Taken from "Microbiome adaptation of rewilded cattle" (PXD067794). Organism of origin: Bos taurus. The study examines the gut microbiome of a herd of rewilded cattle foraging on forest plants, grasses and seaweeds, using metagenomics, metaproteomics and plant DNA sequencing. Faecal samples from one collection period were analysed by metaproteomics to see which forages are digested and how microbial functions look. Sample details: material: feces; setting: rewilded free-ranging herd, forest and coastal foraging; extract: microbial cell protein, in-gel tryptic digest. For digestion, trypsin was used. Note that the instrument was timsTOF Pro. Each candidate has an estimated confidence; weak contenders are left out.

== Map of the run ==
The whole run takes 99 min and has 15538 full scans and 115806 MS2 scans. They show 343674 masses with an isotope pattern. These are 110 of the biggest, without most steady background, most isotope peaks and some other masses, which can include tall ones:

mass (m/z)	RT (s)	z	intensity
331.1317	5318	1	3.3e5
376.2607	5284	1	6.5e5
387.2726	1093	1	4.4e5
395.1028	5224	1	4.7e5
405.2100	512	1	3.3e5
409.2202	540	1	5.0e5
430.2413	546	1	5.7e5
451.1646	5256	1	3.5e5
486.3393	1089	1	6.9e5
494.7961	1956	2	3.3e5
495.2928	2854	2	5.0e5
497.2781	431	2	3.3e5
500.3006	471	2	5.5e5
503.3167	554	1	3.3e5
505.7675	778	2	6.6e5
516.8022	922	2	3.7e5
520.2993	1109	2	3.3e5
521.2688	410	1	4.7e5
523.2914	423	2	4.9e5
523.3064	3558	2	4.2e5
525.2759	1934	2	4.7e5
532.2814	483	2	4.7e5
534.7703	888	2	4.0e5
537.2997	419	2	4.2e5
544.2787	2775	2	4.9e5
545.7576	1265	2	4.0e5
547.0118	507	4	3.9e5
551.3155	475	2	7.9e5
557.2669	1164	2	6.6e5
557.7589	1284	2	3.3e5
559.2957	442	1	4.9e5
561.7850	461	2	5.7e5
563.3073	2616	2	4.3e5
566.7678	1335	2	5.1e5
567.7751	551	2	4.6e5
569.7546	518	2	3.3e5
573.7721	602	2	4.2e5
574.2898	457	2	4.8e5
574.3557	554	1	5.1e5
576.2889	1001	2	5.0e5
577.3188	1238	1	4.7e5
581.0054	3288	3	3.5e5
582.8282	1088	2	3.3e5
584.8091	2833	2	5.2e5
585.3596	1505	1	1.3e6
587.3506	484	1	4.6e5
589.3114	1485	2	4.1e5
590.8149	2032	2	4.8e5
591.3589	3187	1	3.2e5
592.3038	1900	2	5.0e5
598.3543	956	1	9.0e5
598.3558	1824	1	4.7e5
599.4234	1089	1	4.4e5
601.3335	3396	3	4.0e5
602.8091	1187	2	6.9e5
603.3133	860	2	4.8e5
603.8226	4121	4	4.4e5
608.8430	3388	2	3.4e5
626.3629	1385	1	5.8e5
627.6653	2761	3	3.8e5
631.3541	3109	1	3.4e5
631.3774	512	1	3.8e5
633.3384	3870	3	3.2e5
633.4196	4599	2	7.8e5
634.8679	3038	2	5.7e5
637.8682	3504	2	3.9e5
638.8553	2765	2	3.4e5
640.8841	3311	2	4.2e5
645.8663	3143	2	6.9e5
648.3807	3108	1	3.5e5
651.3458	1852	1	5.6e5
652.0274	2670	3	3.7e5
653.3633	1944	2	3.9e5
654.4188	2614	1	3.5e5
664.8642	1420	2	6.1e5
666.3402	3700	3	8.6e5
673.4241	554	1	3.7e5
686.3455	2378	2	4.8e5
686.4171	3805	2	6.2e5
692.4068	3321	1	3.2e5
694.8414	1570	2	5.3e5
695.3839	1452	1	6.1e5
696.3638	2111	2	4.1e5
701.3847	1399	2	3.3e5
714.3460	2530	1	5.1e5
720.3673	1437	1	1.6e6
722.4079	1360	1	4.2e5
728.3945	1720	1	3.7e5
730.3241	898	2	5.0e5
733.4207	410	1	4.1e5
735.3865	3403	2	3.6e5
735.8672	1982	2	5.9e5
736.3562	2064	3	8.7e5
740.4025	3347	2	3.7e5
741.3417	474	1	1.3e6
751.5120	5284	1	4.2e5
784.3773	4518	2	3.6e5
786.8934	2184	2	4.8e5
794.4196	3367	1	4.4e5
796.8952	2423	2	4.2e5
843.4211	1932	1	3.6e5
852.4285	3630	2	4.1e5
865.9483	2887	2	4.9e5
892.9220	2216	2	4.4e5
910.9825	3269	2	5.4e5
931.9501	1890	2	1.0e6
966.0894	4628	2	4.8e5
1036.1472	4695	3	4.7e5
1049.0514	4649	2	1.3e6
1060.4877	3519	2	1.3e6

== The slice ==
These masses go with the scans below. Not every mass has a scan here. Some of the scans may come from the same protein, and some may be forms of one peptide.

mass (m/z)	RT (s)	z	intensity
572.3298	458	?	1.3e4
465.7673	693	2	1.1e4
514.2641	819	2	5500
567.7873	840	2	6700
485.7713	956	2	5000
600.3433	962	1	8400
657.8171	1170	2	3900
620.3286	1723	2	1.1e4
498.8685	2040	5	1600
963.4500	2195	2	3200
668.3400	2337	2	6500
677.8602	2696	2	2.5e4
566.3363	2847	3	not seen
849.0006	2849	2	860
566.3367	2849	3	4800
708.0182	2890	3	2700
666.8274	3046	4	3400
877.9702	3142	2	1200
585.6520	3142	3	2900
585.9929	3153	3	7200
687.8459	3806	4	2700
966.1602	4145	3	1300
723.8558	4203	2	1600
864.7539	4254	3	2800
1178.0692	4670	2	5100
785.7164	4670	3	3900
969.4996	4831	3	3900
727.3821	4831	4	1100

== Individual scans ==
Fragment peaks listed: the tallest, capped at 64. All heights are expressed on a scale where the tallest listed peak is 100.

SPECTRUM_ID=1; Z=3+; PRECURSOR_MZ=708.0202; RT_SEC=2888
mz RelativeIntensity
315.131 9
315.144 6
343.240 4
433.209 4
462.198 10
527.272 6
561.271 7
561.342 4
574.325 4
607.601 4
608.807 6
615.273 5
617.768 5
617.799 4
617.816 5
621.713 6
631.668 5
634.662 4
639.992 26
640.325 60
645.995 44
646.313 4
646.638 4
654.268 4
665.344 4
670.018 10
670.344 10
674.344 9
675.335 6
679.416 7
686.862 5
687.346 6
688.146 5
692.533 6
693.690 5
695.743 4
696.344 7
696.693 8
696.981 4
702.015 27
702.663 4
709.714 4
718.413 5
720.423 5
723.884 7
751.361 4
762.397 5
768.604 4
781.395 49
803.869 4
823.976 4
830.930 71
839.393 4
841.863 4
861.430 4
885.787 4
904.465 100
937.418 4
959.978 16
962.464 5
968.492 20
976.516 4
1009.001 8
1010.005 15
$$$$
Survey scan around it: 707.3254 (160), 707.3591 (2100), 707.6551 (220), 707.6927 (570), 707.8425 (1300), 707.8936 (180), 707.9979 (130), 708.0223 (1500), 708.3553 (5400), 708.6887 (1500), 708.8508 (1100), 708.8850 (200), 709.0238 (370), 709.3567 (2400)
Peptide matches:
1) DAQFVDVIHSDTDALGYKK - high, 90%
From: Lipase H (LIPH, A0A3Q1M2I4)
Peak identities: 315.13 b3 | 462.20 b4 | 561.27 b5 | 608.81 y11-H2O++ | 617.80 y11++ | 646.00 y17+++ | 665.34 y12-H2O++ | 674.34 y12++ | 679.42 y6 | 702.02 prec-H2O+++ | 723.88 y13++ | 781.40 y14++ | 830.93 y15++ | 904.47 y16++ | 959.98 y17-NH3++ | 968.49 y17++

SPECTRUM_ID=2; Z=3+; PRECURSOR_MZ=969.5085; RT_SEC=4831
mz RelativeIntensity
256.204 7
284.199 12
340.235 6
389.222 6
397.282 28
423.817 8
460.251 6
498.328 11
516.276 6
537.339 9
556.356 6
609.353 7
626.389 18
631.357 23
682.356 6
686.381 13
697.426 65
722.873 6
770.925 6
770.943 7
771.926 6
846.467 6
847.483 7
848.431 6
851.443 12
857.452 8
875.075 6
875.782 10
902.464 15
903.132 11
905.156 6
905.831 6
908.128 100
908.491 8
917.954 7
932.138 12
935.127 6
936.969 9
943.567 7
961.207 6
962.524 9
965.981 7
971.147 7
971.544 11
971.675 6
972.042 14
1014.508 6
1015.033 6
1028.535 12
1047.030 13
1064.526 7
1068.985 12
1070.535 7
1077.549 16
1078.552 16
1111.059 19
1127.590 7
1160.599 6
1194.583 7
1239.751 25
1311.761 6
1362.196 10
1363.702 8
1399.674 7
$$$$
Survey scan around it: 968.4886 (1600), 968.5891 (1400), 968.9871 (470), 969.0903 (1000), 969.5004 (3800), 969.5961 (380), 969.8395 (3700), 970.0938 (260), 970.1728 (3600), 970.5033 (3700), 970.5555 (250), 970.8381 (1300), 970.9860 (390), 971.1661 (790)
Peptide matches:
1) IAPSFAVESIEDALKAADNIGYPVM(+15.99)IR - high, 90%
From: Carbamoyl-phosphate synthase [ammonia], mitochondrial (CPS1, A0AAA9S1Z9)
Peak identities: 516.28 b5 | 631.36 y5 | 686.38 b7 | 851.44 y7 | 857.45 b17++ | 875.78 y24+++ | 902.46 b9 | 908.13 y25+++ | 1028.54 b20++ | 1078.55 y9 | 1111.06 y20++ | 1160.60 y21++

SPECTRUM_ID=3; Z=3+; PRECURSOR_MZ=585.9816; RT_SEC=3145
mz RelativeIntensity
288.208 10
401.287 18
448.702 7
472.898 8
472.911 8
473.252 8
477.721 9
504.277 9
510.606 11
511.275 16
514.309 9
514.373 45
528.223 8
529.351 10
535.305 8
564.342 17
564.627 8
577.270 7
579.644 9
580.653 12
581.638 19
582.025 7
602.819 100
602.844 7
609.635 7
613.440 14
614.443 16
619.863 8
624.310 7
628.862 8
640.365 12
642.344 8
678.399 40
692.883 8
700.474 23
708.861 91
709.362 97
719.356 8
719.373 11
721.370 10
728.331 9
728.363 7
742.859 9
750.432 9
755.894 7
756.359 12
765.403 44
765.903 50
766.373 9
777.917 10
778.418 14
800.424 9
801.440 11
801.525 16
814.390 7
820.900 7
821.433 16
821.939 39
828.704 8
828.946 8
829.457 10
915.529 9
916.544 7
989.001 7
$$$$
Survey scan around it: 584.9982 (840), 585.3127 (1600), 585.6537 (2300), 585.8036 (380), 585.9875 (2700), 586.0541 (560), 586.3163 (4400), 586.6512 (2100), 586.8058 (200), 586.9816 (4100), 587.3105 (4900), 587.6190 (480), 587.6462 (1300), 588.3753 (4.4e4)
Peptide matches:
1) LSFQHDPETSVLILR selected as M+1 - low, 45%
2) LSFQ(+0.98)HDPETSVLILR - low, 40%
A deamidated peptide is hard to tell from a heavier isotope of the unmodified one.
From: Neutral alpha-glucosidase AB (GANAB, F1N6Y1)
Peak identities (first sequence): 288.21 y2 | 401.29 y3 | 477.72 b8++ | 514.31 y9++ | 514.37 y4 | 579.64 prec-H2O+++ | 613.44 y5 | 614.44 y5 M+1 | 640.37 y11++ | 700.47 y6 | 728.33 b6 | 777.92 y13++ | 778.42 y13++ M+1 | 801.53 y7 | 821.43 y14++ | 821.94 y14++ M+1

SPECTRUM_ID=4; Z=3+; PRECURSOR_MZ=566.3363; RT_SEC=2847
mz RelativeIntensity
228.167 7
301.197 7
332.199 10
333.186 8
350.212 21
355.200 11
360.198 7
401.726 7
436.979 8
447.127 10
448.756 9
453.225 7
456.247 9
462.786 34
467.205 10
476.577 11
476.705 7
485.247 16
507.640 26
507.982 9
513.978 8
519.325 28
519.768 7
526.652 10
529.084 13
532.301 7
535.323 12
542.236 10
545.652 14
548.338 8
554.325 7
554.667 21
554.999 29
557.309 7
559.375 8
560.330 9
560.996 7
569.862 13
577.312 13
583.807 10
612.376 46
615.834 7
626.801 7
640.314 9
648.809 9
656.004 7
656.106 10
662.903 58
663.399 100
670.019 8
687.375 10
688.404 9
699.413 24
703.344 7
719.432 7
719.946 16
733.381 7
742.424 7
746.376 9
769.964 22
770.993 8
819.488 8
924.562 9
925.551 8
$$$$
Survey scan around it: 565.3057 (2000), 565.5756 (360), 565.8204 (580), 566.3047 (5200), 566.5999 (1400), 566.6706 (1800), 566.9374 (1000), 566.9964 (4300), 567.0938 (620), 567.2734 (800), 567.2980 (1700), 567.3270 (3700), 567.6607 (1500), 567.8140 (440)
Peptide matches:
1) GTTITSVLPKPGLVASR - very high, 99%
From: Carbamoyl-phosphate synthase [ammonia], mitochondrial (CPS1, A0AAA9S1Z9)
Peak identities: 333.19 y3 | 350.21 y7++ | 355.20 b4-H2O | 456.25 b5-H2O | 462.79 y9++ | 519.33 y10++ | 560.33 prec-H2O+++ | 612.38 y12++ | 662.90 y13++ | 699.41 y7 | 719.43 y14++ | 769.96 y15++ | 924.56 y9

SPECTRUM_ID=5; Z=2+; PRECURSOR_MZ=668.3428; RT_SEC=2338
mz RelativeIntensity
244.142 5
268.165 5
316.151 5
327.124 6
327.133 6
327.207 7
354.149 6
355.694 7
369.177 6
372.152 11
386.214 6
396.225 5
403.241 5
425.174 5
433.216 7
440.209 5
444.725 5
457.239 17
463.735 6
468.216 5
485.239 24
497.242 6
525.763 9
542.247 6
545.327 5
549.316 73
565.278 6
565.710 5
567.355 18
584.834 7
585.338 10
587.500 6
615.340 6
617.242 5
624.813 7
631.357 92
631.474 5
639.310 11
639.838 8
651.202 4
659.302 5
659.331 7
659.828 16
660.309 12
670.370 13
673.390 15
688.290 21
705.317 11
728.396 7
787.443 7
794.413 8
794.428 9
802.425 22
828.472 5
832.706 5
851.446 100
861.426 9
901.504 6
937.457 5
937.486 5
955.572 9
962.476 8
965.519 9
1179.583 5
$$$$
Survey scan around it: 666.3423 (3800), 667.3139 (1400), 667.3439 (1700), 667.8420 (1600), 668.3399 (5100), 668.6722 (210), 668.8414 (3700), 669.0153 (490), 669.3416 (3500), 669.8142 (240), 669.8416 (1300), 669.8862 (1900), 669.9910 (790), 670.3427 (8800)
Peptide matches:
1) AADNIGYPVM(+15.99)IR - high, 90%
From: Carbamoyl-phosphate synthase [ammonia], mitochondrial (CPS1, A0AAA9S1Z9)
Peak identities: 372.15 b4 | 457.24 a5 | 468.22 b5-NH3 | 485.24 b5 | 542.25 b6 | 631.36 y5 | 659.33 prec-H2O++ | 659.83 prec-NH3++ | 688.29 b7-NH3 | 705.32 b7 | 787.44 y7-CH4SO | 794.43 y6 | 851.45 y7

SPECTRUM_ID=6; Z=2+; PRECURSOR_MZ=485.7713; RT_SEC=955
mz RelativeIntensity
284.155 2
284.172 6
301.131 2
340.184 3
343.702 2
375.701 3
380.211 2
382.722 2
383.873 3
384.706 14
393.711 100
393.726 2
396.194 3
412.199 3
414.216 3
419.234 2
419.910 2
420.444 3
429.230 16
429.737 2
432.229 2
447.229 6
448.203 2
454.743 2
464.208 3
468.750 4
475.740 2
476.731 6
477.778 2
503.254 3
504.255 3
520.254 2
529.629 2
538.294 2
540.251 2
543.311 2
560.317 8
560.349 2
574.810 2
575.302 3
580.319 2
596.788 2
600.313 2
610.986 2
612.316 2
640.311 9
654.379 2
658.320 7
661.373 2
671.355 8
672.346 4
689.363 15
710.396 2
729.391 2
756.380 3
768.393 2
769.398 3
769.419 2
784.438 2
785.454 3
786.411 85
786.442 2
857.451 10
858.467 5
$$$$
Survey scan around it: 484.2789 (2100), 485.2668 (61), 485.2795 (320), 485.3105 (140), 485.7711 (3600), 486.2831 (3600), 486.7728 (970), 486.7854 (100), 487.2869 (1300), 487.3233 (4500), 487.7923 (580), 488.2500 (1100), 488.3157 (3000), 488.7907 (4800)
Peptide matches:
1) IAPELYHK - high, 95%
From: Lysine--tRNA ligase (KARS1, F1MMK8)
Peak identities: 284.17 y2 | 301.13 internal YH | 340.18 internal PEL | 384.71 y6-H2O++ | 393.71 y6++ | 414.22 internal LYH | 429.23 y7++ | 447.23 y3 | 503.25 internal PELY | 560.32 y4 | 640.31 internal PELYH | 671.36 y5-H2O | 689.36 y5 | 769.40 y6-NH3 | 786.41 y6 | 857.45 y7

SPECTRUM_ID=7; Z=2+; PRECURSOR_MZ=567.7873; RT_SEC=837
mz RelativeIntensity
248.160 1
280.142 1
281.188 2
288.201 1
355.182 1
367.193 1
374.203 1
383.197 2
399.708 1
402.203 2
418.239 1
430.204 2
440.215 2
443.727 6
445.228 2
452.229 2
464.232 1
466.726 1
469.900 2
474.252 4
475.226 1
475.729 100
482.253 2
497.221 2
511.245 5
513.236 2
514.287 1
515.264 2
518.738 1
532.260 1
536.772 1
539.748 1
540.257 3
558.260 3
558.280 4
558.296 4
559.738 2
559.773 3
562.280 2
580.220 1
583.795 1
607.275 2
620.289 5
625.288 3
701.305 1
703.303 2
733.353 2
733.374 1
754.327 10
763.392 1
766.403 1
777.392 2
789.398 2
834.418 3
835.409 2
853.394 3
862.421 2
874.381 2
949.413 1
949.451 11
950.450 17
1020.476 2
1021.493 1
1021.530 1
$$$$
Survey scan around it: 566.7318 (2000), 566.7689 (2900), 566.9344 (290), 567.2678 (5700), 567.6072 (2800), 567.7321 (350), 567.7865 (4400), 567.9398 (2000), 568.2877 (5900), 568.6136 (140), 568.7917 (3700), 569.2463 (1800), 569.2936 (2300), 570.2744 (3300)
Peptide matches: none found

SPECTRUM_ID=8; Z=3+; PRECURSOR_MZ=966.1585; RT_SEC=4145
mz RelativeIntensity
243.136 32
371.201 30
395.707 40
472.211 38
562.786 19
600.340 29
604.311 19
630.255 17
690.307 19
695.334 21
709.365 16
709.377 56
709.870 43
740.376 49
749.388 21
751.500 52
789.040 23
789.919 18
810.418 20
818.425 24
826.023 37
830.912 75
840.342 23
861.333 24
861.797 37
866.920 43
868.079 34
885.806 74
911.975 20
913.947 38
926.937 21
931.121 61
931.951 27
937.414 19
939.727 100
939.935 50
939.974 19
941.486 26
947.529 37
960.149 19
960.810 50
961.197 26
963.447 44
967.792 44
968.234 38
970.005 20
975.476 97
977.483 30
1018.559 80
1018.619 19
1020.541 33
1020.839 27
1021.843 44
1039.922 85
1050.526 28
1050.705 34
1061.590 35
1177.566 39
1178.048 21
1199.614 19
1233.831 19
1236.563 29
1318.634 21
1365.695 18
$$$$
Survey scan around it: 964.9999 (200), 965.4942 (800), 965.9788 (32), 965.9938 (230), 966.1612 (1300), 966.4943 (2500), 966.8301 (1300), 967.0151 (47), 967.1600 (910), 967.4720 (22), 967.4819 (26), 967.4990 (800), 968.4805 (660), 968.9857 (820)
Peptide matches:
1) TGLSLKDM(+15.99)DLVEVNEAFAPQYLAVEK - low, 60%
From: 3-ketoacyl-CoA thiolase, mitochondrial (ACAA2, Q3T0R7), if the peptide is right
Peak identities: 709.37 b13++ | 740.38 y13++ | 789.92 y14++ | 830.91 b15++ | 939.97 b17++ | 947.53 y8 | 960.15 prec-H2O+++ | 975.48 b18++ | 1018.56 y9 | 1318.63 b12 | 1365.70 y12

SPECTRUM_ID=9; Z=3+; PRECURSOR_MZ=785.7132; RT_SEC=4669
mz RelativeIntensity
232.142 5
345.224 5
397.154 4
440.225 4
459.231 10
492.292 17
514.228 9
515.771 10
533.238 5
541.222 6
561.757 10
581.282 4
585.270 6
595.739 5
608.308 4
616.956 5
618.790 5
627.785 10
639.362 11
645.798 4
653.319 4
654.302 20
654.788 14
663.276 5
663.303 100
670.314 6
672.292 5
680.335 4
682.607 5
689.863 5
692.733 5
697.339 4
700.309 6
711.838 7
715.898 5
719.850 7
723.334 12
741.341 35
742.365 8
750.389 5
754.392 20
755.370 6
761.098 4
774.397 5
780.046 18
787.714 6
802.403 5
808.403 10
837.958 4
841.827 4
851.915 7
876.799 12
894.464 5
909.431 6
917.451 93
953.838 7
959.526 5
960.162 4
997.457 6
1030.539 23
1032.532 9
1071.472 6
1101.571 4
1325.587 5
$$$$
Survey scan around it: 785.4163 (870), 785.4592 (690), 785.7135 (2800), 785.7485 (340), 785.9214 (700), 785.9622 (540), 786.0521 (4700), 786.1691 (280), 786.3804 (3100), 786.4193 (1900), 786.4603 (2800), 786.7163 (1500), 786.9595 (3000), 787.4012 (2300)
Peptide matches:
1) APQDELSPASSGNAIYDFFIGR - very high, 99%
From: Delta(14)-sterol reductase LBR (LBR, A0AAA9TNW6)
Peak identities: 232.14 y2 | 345.22 y3 | 459.23 y7++ | 492.29 y4 | 514.23 internal PASSGN | 515.77 y8++ | 541.22 b5 | 608.31 y10++ | 639.36 y5 | 654.30 b6 | 680.34 y12++ | 723.33 b7-H2O | 741.34 b7 | 754.39 y6 | 780.05 prec-NH3+++ | 909.43 b9 | 917.45 y7 | 1030.54 y8 | 1101.57 y9 | 1325.59 b14

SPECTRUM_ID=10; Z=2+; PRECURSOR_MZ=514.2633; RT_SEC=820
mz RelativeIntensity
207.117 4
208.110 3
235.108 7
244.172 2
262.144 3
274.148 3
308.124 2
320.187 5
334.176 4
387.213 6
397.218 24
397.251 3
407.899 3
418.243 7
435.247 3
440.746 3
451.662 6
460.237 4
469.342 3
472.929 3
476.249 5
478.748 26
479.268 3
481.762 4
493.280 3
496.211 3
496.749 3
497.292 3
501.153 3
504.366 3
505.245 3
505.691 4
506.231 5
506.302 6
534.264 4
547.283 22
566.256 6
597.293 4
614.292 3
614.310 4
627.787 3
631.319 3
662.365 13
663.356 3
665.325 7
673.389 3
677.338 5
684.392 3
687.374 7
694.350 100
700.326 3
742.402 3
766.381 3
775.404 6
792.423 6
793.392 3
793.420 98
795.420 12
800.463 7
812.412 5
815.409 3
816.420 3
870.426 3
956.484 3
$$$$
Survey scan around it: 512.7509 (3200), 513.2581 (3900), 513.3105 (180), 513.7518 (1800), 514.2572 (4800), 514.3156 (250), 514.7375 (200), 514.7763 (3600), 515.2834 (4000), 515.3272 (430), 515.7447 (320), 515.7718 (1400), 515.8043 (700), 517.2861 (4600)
Peptide matches:
1) AYVFERDK - very high, 99%
From: SCARB2 protein (SCARB2, A6QQP4)
Peak identities: 207.12 a2 | 235.11 b2 | 262.14 y2 | 274.15 y4++ | 334.18 b3 | 397.22 y6++ | 418.24 y3 | 478.75 y7++ | 547.28 y4 | 677.34 y5-NH3 | 694.35 y5 | 766.38 b6 | 775.40 y6-H2O | 793.42 y6 | 956.48 y7

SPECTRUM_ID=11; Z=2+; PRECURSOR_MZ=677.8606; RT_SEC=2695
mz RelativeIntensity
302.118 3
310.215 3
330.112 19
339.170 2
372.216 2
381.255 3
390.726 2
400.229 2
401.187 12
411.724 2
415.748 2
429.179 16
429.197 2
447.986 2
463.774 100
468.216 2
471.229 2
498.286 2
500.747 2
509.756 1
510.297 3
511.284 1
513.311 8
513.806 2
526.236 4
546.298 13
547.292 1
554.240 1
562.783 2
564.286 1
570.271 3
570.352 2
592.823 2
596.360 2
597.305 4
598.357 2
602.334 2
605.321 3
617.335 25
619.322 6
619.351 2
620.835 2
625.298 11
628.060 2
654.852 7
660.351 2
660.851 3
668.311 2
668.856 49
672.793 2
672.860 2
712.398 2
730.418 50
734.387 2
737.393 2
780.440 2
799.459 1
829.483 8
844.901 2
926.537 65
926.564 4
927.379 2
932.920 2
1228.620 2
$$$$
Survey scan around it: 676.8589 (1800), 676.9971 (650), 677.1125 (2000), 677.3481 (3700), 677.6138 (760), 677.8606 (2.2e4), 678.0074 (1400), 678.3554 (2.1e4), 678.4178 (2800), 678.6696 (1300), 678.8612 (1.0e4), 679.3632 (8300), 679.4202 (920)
Peptide matches:
1) GQNQ(+0.98)PVLNITNR - very low, 10%
2) GQ(+0.98)NQPVLNITNR - very low, 10%
3) GQN(+0.98)QPVLNITNR - very low, 5%
The fragments leave the site open.
From: Carbamoyl-phosphate synthase [ammonia], mitochondrial (CPS1, A0AAA9S1Z9), if the peptide is right
Peak identities (first sequence): 310.22 internal PVL | 429.18 b4 | 463.77 y8++ | 526.24 b5 | 617.34 y5 | 625.30 b6 | 668.86 prec-H2O++ | 712.40 y6-H2O | 730.42 y6 | 829.48 y7 | 926.54 y8

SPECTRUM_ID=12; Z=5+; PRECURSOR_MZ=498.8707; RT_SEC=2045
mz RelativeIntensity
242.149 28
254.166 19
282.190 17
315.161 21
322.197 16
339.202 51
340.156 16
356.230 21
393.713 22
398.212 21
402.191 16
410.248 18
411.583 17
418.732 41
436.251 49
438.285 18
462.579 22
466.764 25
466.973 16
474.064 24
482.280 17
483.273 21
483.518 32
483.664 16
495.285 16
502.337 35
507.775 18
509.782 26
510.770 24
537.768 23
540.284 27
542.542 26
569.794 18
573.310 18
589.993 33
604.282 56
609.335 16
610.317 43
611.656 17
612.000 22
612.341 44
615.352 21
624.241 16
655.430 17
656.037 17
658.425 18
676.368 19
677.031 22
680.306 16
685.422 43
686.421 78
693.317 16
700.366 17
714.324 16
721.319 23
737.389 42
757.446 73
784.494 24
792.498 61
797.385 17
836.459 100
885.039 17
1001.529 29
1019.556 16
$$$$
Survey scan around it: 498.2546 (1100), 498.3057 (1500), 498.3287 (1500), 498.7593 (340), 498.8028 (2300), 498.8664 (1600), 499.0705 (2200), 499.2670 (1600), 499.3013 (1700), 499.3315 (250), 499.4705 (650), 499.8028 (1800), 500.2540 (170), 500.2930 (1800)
Peptide matches: unknown

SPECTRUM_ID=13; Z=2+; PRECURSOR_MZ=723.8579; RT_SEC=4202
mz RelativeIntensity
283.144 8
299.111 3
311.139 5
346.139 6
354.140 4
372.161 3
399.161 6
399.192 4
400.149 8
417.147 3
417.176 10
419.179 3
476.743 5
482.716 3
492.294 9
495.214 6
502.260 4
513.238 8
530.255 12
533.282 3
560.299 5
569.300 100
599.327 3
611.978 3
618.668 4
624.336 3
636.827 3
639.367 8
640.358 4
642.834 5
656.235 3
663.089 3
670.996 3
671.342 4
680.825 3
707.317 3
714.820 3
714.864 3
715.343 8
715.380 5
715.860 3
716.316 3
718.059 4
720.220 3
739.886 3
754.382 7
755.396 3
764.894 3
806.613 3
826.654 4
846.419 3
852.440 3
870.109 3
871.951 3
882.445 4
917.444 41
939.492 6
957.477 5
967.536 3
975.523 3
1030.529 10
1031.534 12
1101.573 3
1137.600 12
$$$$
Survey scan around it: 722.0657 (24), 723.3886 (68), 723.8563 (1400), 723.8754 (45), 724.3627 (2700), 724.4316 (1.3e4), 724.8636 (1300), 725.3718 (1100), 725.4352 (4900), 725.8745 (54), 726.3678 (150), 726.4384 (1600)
Against scan 9, this peptide measures about 908.42 Da lighter. The peaks in common include scan 9's y4, y5, y6, y7, y8 and y9. Moved by the same mass: that scan's b14 to 417.18 (b5 here).
Peptide matches:
1) SSGNAIYDFFIGR - very high, 99%
From: Delta(14)-sterol reductase LBR (LBR, A0AAA9TNW6)
Peak identities: 346.14 b4 | 399.16 b5-H2O | 400.15 b5-NH3 | 417.18 b5 | 492.29 y4 | 502.26 a6 | 513.24 b6-NH3 | 530.26 b6 | 636.83 y11++ | 639.37 y5 | 671.34 y12-H2O++ | 715.34 prec-NH3++ | 754.38 y6 | 917.44 y7 | 1030.53 y8 | 1031.53 y8 M+1 | 1101.57 y9

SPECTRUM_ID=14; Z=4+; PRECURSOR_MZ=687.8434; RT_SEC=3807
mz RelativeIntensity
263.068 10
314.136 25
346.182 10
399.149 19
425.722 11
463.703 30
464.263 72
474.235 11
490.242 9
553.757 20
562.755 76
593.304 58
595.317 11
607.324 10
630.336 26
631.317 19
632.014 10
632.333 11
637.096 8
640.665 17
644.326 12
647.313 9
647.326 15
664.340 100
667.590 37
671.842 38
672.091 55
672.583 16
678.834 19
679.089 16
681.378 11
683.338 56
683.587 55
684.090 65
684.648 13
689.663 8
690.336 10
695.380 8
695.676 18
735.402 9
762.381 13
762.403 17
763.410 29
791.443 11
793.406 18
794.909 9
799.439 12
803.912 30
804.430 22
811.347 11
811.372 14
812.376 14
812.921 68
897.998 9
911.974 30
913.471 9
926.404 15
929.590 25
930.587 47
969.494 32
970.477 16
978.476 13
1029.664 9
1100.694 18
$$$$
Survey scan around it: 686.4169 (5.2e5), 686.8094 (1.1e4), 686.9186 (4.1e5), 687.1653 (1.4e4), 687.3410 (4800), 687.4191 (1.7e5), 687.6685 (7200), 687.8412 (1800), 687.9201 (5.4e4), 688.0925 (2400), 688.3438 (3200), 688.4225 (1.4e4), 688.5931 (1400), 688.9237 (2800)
Peptide matches:
1) RTPFGAYGGLLKDFTPTDM(+15.99)AEFAAR - high, 90%
From: 3-ketoacyl-CoA thiolase, mitochondrial (ACAA2, Q3T0R7)
Peak identities: 263.07 internal DM(+15.99) | 314.14 internal PTD | 425.72 b8++ | 463.70 y8++ | 464.26 y4 | 553.76 y10-H2O++ | 562.76 y10++ | 593.30 y5 | 630.34 b6 | 647.31 y6-NH3 | 664.34 y6 | 671.84 prec-CH4SO++++ | 672.09 prec-CH4SO++++ M+1 | 683.34 prec-H2O++++ | 683.59 prec-NH3++++ | 695.68 b19+++ | 762.38 b21+++ | 762.40 b14++ | 793.41 b7 | 803.91 b15-H2O++ | 804.43 b15-NH3++ | 811.37 y7 | 812.38 y7 M+1 | 812.92 b15++ | 911.97 b17++ | 926.40 y8 | 969.49 b18++ | 978.48 y18++

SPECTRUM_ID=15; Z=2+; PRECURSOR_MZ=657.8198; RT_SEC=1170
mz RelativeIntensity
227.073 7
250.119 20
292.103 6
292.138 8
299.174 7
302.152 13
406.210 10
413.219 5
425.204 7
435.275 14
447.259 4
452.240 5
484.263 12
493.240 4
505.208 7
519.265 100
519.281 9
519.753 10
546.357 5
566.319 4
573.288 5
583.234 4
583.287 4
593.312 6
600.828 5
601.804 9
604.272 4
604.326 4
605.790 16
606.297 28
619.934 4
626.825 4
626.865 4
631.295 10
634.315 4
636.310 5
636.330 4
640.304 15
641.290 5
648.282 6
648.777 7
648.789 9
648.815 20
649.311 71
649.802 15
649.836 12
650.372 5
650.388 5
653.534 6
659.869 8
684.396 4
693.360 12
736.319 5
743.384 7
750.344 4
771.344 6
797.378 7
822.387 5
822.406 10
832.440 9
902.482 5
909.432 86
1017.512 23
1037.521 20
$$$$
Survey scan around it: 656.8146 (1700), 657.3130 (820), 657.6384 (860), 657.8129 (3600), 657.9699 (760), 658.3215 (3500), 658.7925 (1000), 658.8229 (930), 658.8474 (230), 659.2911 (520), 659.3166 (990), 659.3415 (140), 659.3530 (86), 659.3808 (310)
Peptide matches:
1) NYKSEEEFIR - very high, 99%
From: Lysine--tRNA ligase (KARS1, F1MMK8)
Peak identities: 250.12 a2 | 406.21 b3 | 435.28 y3 | 493.24 b4 | 505.21 b8-H2O++ | 519.27 y8++ | 604.27 b5-H2O | 648.82 prec-H2O++ | 649.31 prec-NH3++ | 693.36 y5 | 822.41 y6 | 909.43 y7 | 1037.52 y8

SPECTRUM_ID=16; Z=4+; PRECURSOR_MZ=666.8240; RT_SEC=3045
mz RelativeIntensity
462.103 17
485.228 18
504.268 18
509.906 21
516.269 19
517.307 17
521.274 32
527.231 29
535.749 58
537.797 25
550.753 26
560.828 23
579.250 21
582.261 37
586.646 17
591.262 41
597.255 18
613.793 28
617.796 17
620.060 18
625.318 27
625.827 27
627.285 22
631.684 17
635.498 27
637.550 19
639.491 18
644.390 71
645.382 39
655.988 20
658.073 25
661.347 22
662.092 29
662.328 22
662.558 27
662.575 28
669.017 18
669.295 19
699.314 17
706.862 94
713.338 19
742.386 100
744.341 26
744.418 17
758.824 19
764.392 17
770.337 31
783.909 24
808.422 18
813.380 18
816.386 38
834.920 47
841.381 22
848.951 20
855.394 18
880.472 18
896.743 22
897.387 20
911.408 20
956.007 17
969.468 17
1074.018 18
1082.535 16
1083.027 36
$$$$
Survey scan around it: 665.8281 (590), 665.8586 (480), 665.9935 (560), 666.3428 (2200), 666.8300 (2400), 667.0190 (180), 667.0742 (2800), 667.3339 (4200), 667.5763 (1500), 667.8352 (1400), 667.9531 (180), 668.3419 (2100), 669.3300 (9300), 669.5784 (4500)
Peptide matches:
1) VTYHPDGPEGQAYEIDFTPPFRK - high, 90%
From: Lysine--tRNA ligase (KARS1, F1MMK8)
Peak identities: 504.27 y8++ | 527.23 b10++ | 582.26 b11-H2O++ | 591.26 b11++ | 644.39 y5 | 662.33 prec-H2O++++ | 662.58 prec-NH3++++ | 699.31 b13-H2O++ | 706.86 y11++ | 713.34 b6 | 742.39 y12++ | 770.34 b7 | 834.92 y14++ | 1074.02 y19-NH3++ | 1082.54 y19++ | 1083.03 y19++ M+1

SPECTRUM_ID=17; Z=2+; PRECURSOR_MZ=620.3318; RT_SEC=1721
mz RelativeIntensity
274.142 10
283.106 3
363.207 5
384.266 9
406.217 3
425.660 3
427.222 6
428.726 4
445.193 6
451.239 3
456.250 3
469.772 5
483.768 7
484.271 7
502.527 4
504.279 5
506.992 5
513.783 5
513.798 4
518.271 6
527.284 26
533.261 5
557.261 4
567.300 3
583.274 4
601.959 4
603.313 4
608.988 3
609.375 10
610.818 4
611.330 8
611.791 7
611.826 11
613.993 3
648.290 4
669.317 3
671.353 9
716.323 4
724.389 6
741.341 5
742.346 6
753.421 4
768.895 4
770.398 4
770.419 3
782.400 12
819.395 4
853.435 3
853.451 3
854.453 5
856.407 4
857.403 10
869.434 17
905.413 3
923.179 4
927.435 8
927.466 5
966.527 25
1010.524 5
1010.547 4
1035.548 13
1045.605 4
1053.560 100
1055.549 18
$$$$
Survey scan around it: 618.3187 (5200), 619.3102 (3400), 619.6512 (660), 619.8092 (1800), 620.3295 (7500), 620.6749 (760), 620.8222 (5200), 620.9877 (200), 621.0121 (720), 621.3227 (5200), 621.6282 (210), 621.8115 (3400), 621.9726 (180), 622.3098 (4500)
Peptide matches:
1) ALKAPQDELSPA - very high, 99%
From: Delta(14)-sterol reductase LBR (LBR, A0AAA9TNW6)
Peak identities: 274.14 y3 | 384.27 b4 | 427.22 b8++ | 445.19 internal DELS | 483.77 b9++ | 484.27 b9++ M+1 | 518.27 b10-H2O++ | 527.28 b10++ | 567.30 b11-NH3++ | 583.27 internal PQDEL | 609.38 b6 | 611.33 prec-H2O++ | 611.83 prec-NH3++ | 724.39 b7 | 741.34 y7-H2O | 853.44 b8 | 856.41 y8 | 927.44 y9 | 966.53 b9 | 1035.55 b10-H2O | 1053.56 b10 | 1055.55 y10

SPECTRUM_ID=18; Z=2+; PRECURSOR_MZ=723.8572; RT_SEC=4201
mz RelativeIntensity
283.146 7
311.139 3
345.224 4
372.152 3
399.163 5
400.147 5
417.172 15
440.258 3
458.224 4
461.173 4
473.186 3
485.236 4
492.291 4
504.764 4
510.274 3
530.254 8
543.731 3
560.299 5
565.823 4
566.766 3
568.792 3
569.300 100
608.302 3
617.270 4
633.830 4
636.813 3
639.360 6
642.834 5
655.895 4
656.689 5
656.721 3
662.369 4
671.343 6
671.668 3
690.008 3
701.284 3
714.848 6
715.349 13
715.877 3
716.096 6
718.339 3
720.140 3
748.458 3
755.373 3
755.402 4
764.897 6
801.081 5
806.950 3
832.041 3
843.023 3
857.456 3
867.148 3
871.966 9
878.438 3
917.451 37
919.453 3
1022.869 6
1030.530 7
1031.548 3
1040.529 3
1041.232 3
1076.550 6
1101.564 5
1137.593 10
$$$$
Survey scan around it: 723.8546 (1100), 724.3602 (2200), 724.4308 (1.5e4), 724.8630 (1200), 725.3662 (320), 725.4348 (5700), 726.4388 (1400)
The same precursor as scan 13 and at about the same time. Recurring here: that scan's b5, b6, y4, y5, y7, y8, y9 and y11++.
Peptide matches:
1) SSGNAIYDFFIGR - very high, 99%
From: Delta(14)-sterol reductase LBR (LBR, A0AAA9TNW6)
Peak identities: 345.22 y3 | 399.16 b5-H2O | 400.15 b5-NH3 | 417.17 b5 | 492.29 y4 | 530.25 b6 | 608.30 y10++ | 636.81 y11++ | 639.36 y5 | 671.34 y12-H2O++ | 714.85 prec-H2O++ | 715.35 prec-NH3++ | 917.45 y7 | 1030.53 y8 | 1101.56 y9

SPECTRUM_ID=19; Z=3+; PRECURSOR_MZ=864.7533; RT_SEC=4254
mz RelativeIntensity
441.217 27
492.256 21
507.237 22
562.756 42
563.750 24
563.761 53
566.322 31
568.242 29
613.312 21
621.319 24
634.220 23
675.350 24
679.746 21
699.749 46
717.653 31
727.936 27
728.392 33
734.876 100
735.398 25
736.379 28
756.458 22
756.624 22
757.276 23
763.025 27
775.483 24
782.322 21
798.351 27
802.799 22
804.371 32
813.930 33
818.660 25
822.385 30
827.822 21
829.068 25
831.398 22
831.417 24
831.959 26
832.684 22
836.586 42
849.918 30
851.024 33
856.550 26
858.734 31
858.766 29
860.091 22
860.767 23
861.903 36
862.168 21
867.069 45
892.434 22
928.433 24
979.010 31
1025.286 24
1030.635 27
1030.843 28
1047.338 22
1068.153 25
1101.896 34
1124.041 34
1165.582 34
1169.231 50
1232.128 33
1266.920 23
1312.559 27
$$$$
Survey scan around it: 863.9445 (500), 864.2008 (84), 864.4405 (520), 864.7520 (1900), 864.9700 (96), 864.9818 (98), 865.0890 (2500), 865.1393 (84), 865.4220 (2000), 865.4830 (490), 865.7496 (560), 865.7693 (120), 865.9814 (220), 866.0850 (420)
Peptide matches:
1) TPFGAYGGLLKDFTPTDM(+15.99)AEFAAR - low, 60%
From: 3-ketoacyl-CoA thiolase, mitochondrial (ACAA2, Q3T0R7), if the peptide is right
Peak identities: 562.76 y10++ | 675.35 b13-H2O++ | 734.88 b14++ | 858.73 prec-H2O+++ | 1124.04 y21++

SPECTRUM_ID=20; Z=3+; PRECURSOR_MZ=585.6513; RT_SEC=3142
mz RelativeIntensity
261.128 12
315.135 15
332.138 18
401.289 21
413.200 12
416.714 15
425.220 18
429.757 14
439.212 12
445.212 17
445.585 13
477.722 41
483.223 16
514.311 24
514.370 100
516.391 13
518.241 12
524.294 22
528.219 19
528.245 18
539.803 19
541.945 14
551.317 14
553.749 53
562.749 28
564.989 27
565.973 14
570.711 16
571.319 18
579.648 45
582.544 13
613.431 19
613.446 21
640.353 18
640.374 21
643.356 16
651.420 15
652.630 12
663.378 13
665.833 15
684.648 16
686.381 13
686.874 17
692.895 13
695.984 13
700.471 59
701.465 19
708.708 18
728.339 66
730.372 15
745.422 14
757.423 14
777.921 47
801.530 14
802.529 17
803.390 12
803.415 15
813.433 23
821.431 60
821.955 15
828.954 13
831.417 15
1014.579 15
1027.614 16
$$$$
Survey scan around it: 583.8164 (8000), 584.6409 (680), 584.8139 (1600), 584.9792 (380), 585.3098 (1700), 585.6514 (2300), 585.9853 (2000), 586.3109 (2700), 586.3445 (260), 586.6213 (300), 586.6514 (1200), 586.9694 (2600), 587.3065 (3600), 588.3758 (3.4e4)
Peptide matches:
1) LSFQHDPETSVLILR - very high, 99%
From: Neutral alpha-glucosidase AB (GANAB, F1N6Y1)
Peak identities: 401.29 y3 | 413.20 b7++ | 477.72 b8++ | 514.31 y9++ | 514.37 y4 | 528.22 internal FQHD | 528.25 b9++ | 562.75 b10-H2O++ | 579.65 prec-H2O+++ | 613.45 y5 | 640.35 y11++ | 700.47 y6 | 728.34 b6 | 777.92 y13++ | 801.53 y7 | 821.43 y14++ | 1027.61 y9

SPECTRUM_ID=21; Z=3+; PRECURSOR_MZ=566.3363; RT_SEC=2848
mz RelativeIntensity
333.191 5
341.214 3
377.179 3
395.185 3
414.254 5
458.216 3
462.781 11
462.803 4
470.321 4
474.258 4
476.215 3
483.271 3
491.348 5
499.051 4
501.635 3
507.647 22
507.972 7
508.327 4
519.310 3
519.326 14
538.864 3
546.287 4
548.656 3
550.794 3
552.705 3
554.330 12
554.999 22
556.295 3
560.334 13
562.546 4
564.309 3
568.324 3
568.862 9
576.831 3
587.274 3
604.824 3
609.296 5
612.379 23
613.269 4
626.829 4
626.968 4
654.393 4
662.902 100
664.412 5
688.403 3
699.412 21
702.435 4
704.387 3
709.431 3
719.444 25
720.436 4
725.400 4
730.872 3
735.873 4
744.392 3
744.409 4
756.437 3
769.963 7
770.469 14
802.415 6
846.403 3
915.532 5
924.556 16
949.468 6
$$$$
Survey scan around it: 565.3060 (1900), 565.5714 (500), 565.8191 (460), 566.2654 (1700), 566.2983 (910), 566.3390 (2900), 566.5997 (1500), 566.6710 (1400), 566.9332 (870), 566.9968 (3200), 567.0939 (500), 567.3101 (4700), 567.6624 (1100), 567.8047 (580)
Same precursor as scan 4 and at about the same time. The peaks in common include scan 4's y7, y9, y9++, y10++, y12++, y13++, y14++ and y15++.
Peptide matches:
1) GTTITSVLPKPGLVASR - very high, 99%
From: Carbamoyl-phosphate synthase [ammonia], mitochondrial (CPS1, A0AAA9S1Z9)
Peak identities: 333.19 y3 | 414.25 y8++ | 462.78 y9++ | 474.26 b5 | 519.33 y10++ | 560.33 prec-H2O+++ | 568.32 b12-NH3++ | 568.86 y11++ | 576.83 b12++ | 612.38 y12++ | 654.39 y13-NH3++ | 662.90 y13++ | 699.41 y7 | 709.43 b15-H2O++ | 719.44 y14++ | 769.96 y15++ | 924.56 y9

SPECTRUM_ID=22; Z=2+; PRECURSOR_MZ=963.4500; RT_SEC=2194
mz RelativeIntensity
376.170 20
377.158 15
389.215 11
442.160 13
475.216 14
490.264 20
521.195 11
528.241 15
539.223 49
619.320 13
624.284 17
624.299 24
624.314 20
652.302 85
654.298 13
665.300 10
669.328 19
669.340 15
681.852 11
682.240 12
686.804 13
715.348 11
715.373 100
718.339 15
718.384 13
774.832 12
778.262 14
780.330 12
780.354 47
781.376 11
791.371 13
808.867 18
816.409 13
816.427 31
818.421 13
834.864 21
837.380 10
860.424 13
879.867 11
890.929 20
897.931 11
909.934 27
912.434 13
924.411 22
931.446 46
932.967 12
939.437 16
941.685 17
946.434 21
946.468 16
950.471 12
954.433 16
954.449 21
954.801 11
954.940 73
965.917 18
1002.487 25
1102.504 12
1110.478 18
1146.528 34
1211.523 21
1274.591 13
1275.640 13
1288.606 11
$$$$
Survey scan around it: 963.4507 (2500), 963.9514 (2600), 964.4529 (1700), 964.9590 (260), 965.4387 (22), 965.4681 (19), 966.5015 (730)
Peptide matches:
1) M(+15.99)LDYLQGSGETPQTDVR - very high, 99%
From: Neutral alpha-glucosidase AB (GANAB, F1N6Y1)
Peak identities: 389.22 y3 | 475.22 b4-CH4SO | 490.26 y4 | 539.22 b4 | 652.30 b5 | 715.37 y6 | 780.35 b6 | 816.43 y7 | 837.38 b7 | 924.41 b8 | 931.45 prec-CH4SO++ | 954.45 prec-H2O++ | 954.94 prec-NH3++ | 1002.49 y9 | 1110.48 b10 | 1146.53 y11 | 1211.52 b11 | 1274.59 y12

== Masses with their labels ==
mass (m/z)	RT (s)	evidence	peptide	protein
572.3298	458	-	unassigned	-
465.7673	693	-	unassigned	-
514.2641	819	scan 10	AYVFERDK	SCARB2
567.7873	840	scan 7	unassigned	-
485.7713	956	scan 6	IAPELYHK	KARS1
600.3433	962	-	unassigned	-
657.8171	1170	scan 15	NYKSEEEFIR	KARS1
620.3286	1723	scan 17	ALKAPQDELSPA	LBR
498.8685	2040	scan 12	unassigned	-
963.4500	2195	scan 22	M(+15.99)LDYLQGSGETPQTDVR	GANAB
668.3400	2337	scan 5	AADNIGYPVM(+15.99)IR	CPS1
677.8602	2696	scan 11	GQNQ(+0.98)PVLNITNR (only a guess)	CPS1, if the peptide is right
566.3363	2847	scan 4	GTTITSVLPKPGLVASR	CPS1
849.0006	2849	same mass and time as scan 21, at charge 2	GTTITSVLPKPGLVASR	CPS1
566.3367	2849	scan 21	GTTITSVLPKPGLVASR	CPS1
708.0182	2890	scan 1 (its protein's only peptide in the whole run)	DAQFVDVIHSDTDALGYKK	LIPH (rests on one peptide)
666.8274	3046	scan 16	VTYHPDGPEGQAYEIDFTPPFRK	KARS1
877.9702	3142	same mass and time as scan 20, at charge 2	LSFQHDPETSVLILR	GANAB
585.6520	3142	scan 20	LSFQHDPETSVLILR	GANAB
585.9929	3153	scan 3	LSFQHDPETSVLILR selected as M+1 (uncertain)	GANAB
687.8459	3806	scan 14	RTPFGAYGGLLKDFTPTDM(+15.99)AEFAAR	ACAA2
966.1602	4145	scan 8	TGLSLKDM(+15.99)DLVEVNEAFAPQYLAVEK (uncertain)	ACAA2, if the peptide is right
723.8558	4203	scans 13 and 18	SSGNAIYDFFIGR	LBR
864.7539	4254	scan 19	TPFGAYGGLLKDFTPTDM(+15.99)AEFAAR (uncertain)	ACAA2, if the peptide is right
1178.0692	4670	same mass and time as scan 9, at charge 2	APQDELSPASSGNAIYDFFIGR	LBR
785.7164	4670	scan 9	APQDELSPASSGNAIYDFFIGR	LBR
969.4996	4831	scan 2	IAPSFAVESIEDALKAADNIGYPVM(+15.99)IR	CPS1
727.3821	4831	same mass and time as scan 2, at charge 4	IAPSFAVESIEDALKAADNIGYPVM(+15.99)IR	CPS1

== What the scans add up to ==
- Scans 2, 4, 5 and 21: 3 peptides of Carbamoyl-phosphate synthase [ammonia], mitochondrial (CPS1, A0AAA9S1Z9). These scans cover residues 420-436 and 578-604 of its 1517 residues. Scan 11 may belong here too.
- Scans 3, 20 and 22: 2 peptides of Neutral alpha-glucosidase AB (GANAB, F1N6Y1). These scans cover residues 360-376 and 937-951 of its 966 residues.
- Scans 6, 15 and 16: 3 peptides of Lysine--tRNA ligase (KARS1, F1MMK8). These scans cover residues 342-351, 478-485 and 551-573 of its 777 residues.
- Scans 9, 13, 17 and 18: 3 peptides of Delta(14)-sterol reductase LBR (LBR, A0AAA9TNW6). These scans cover residues 372-396 of its 639 residues.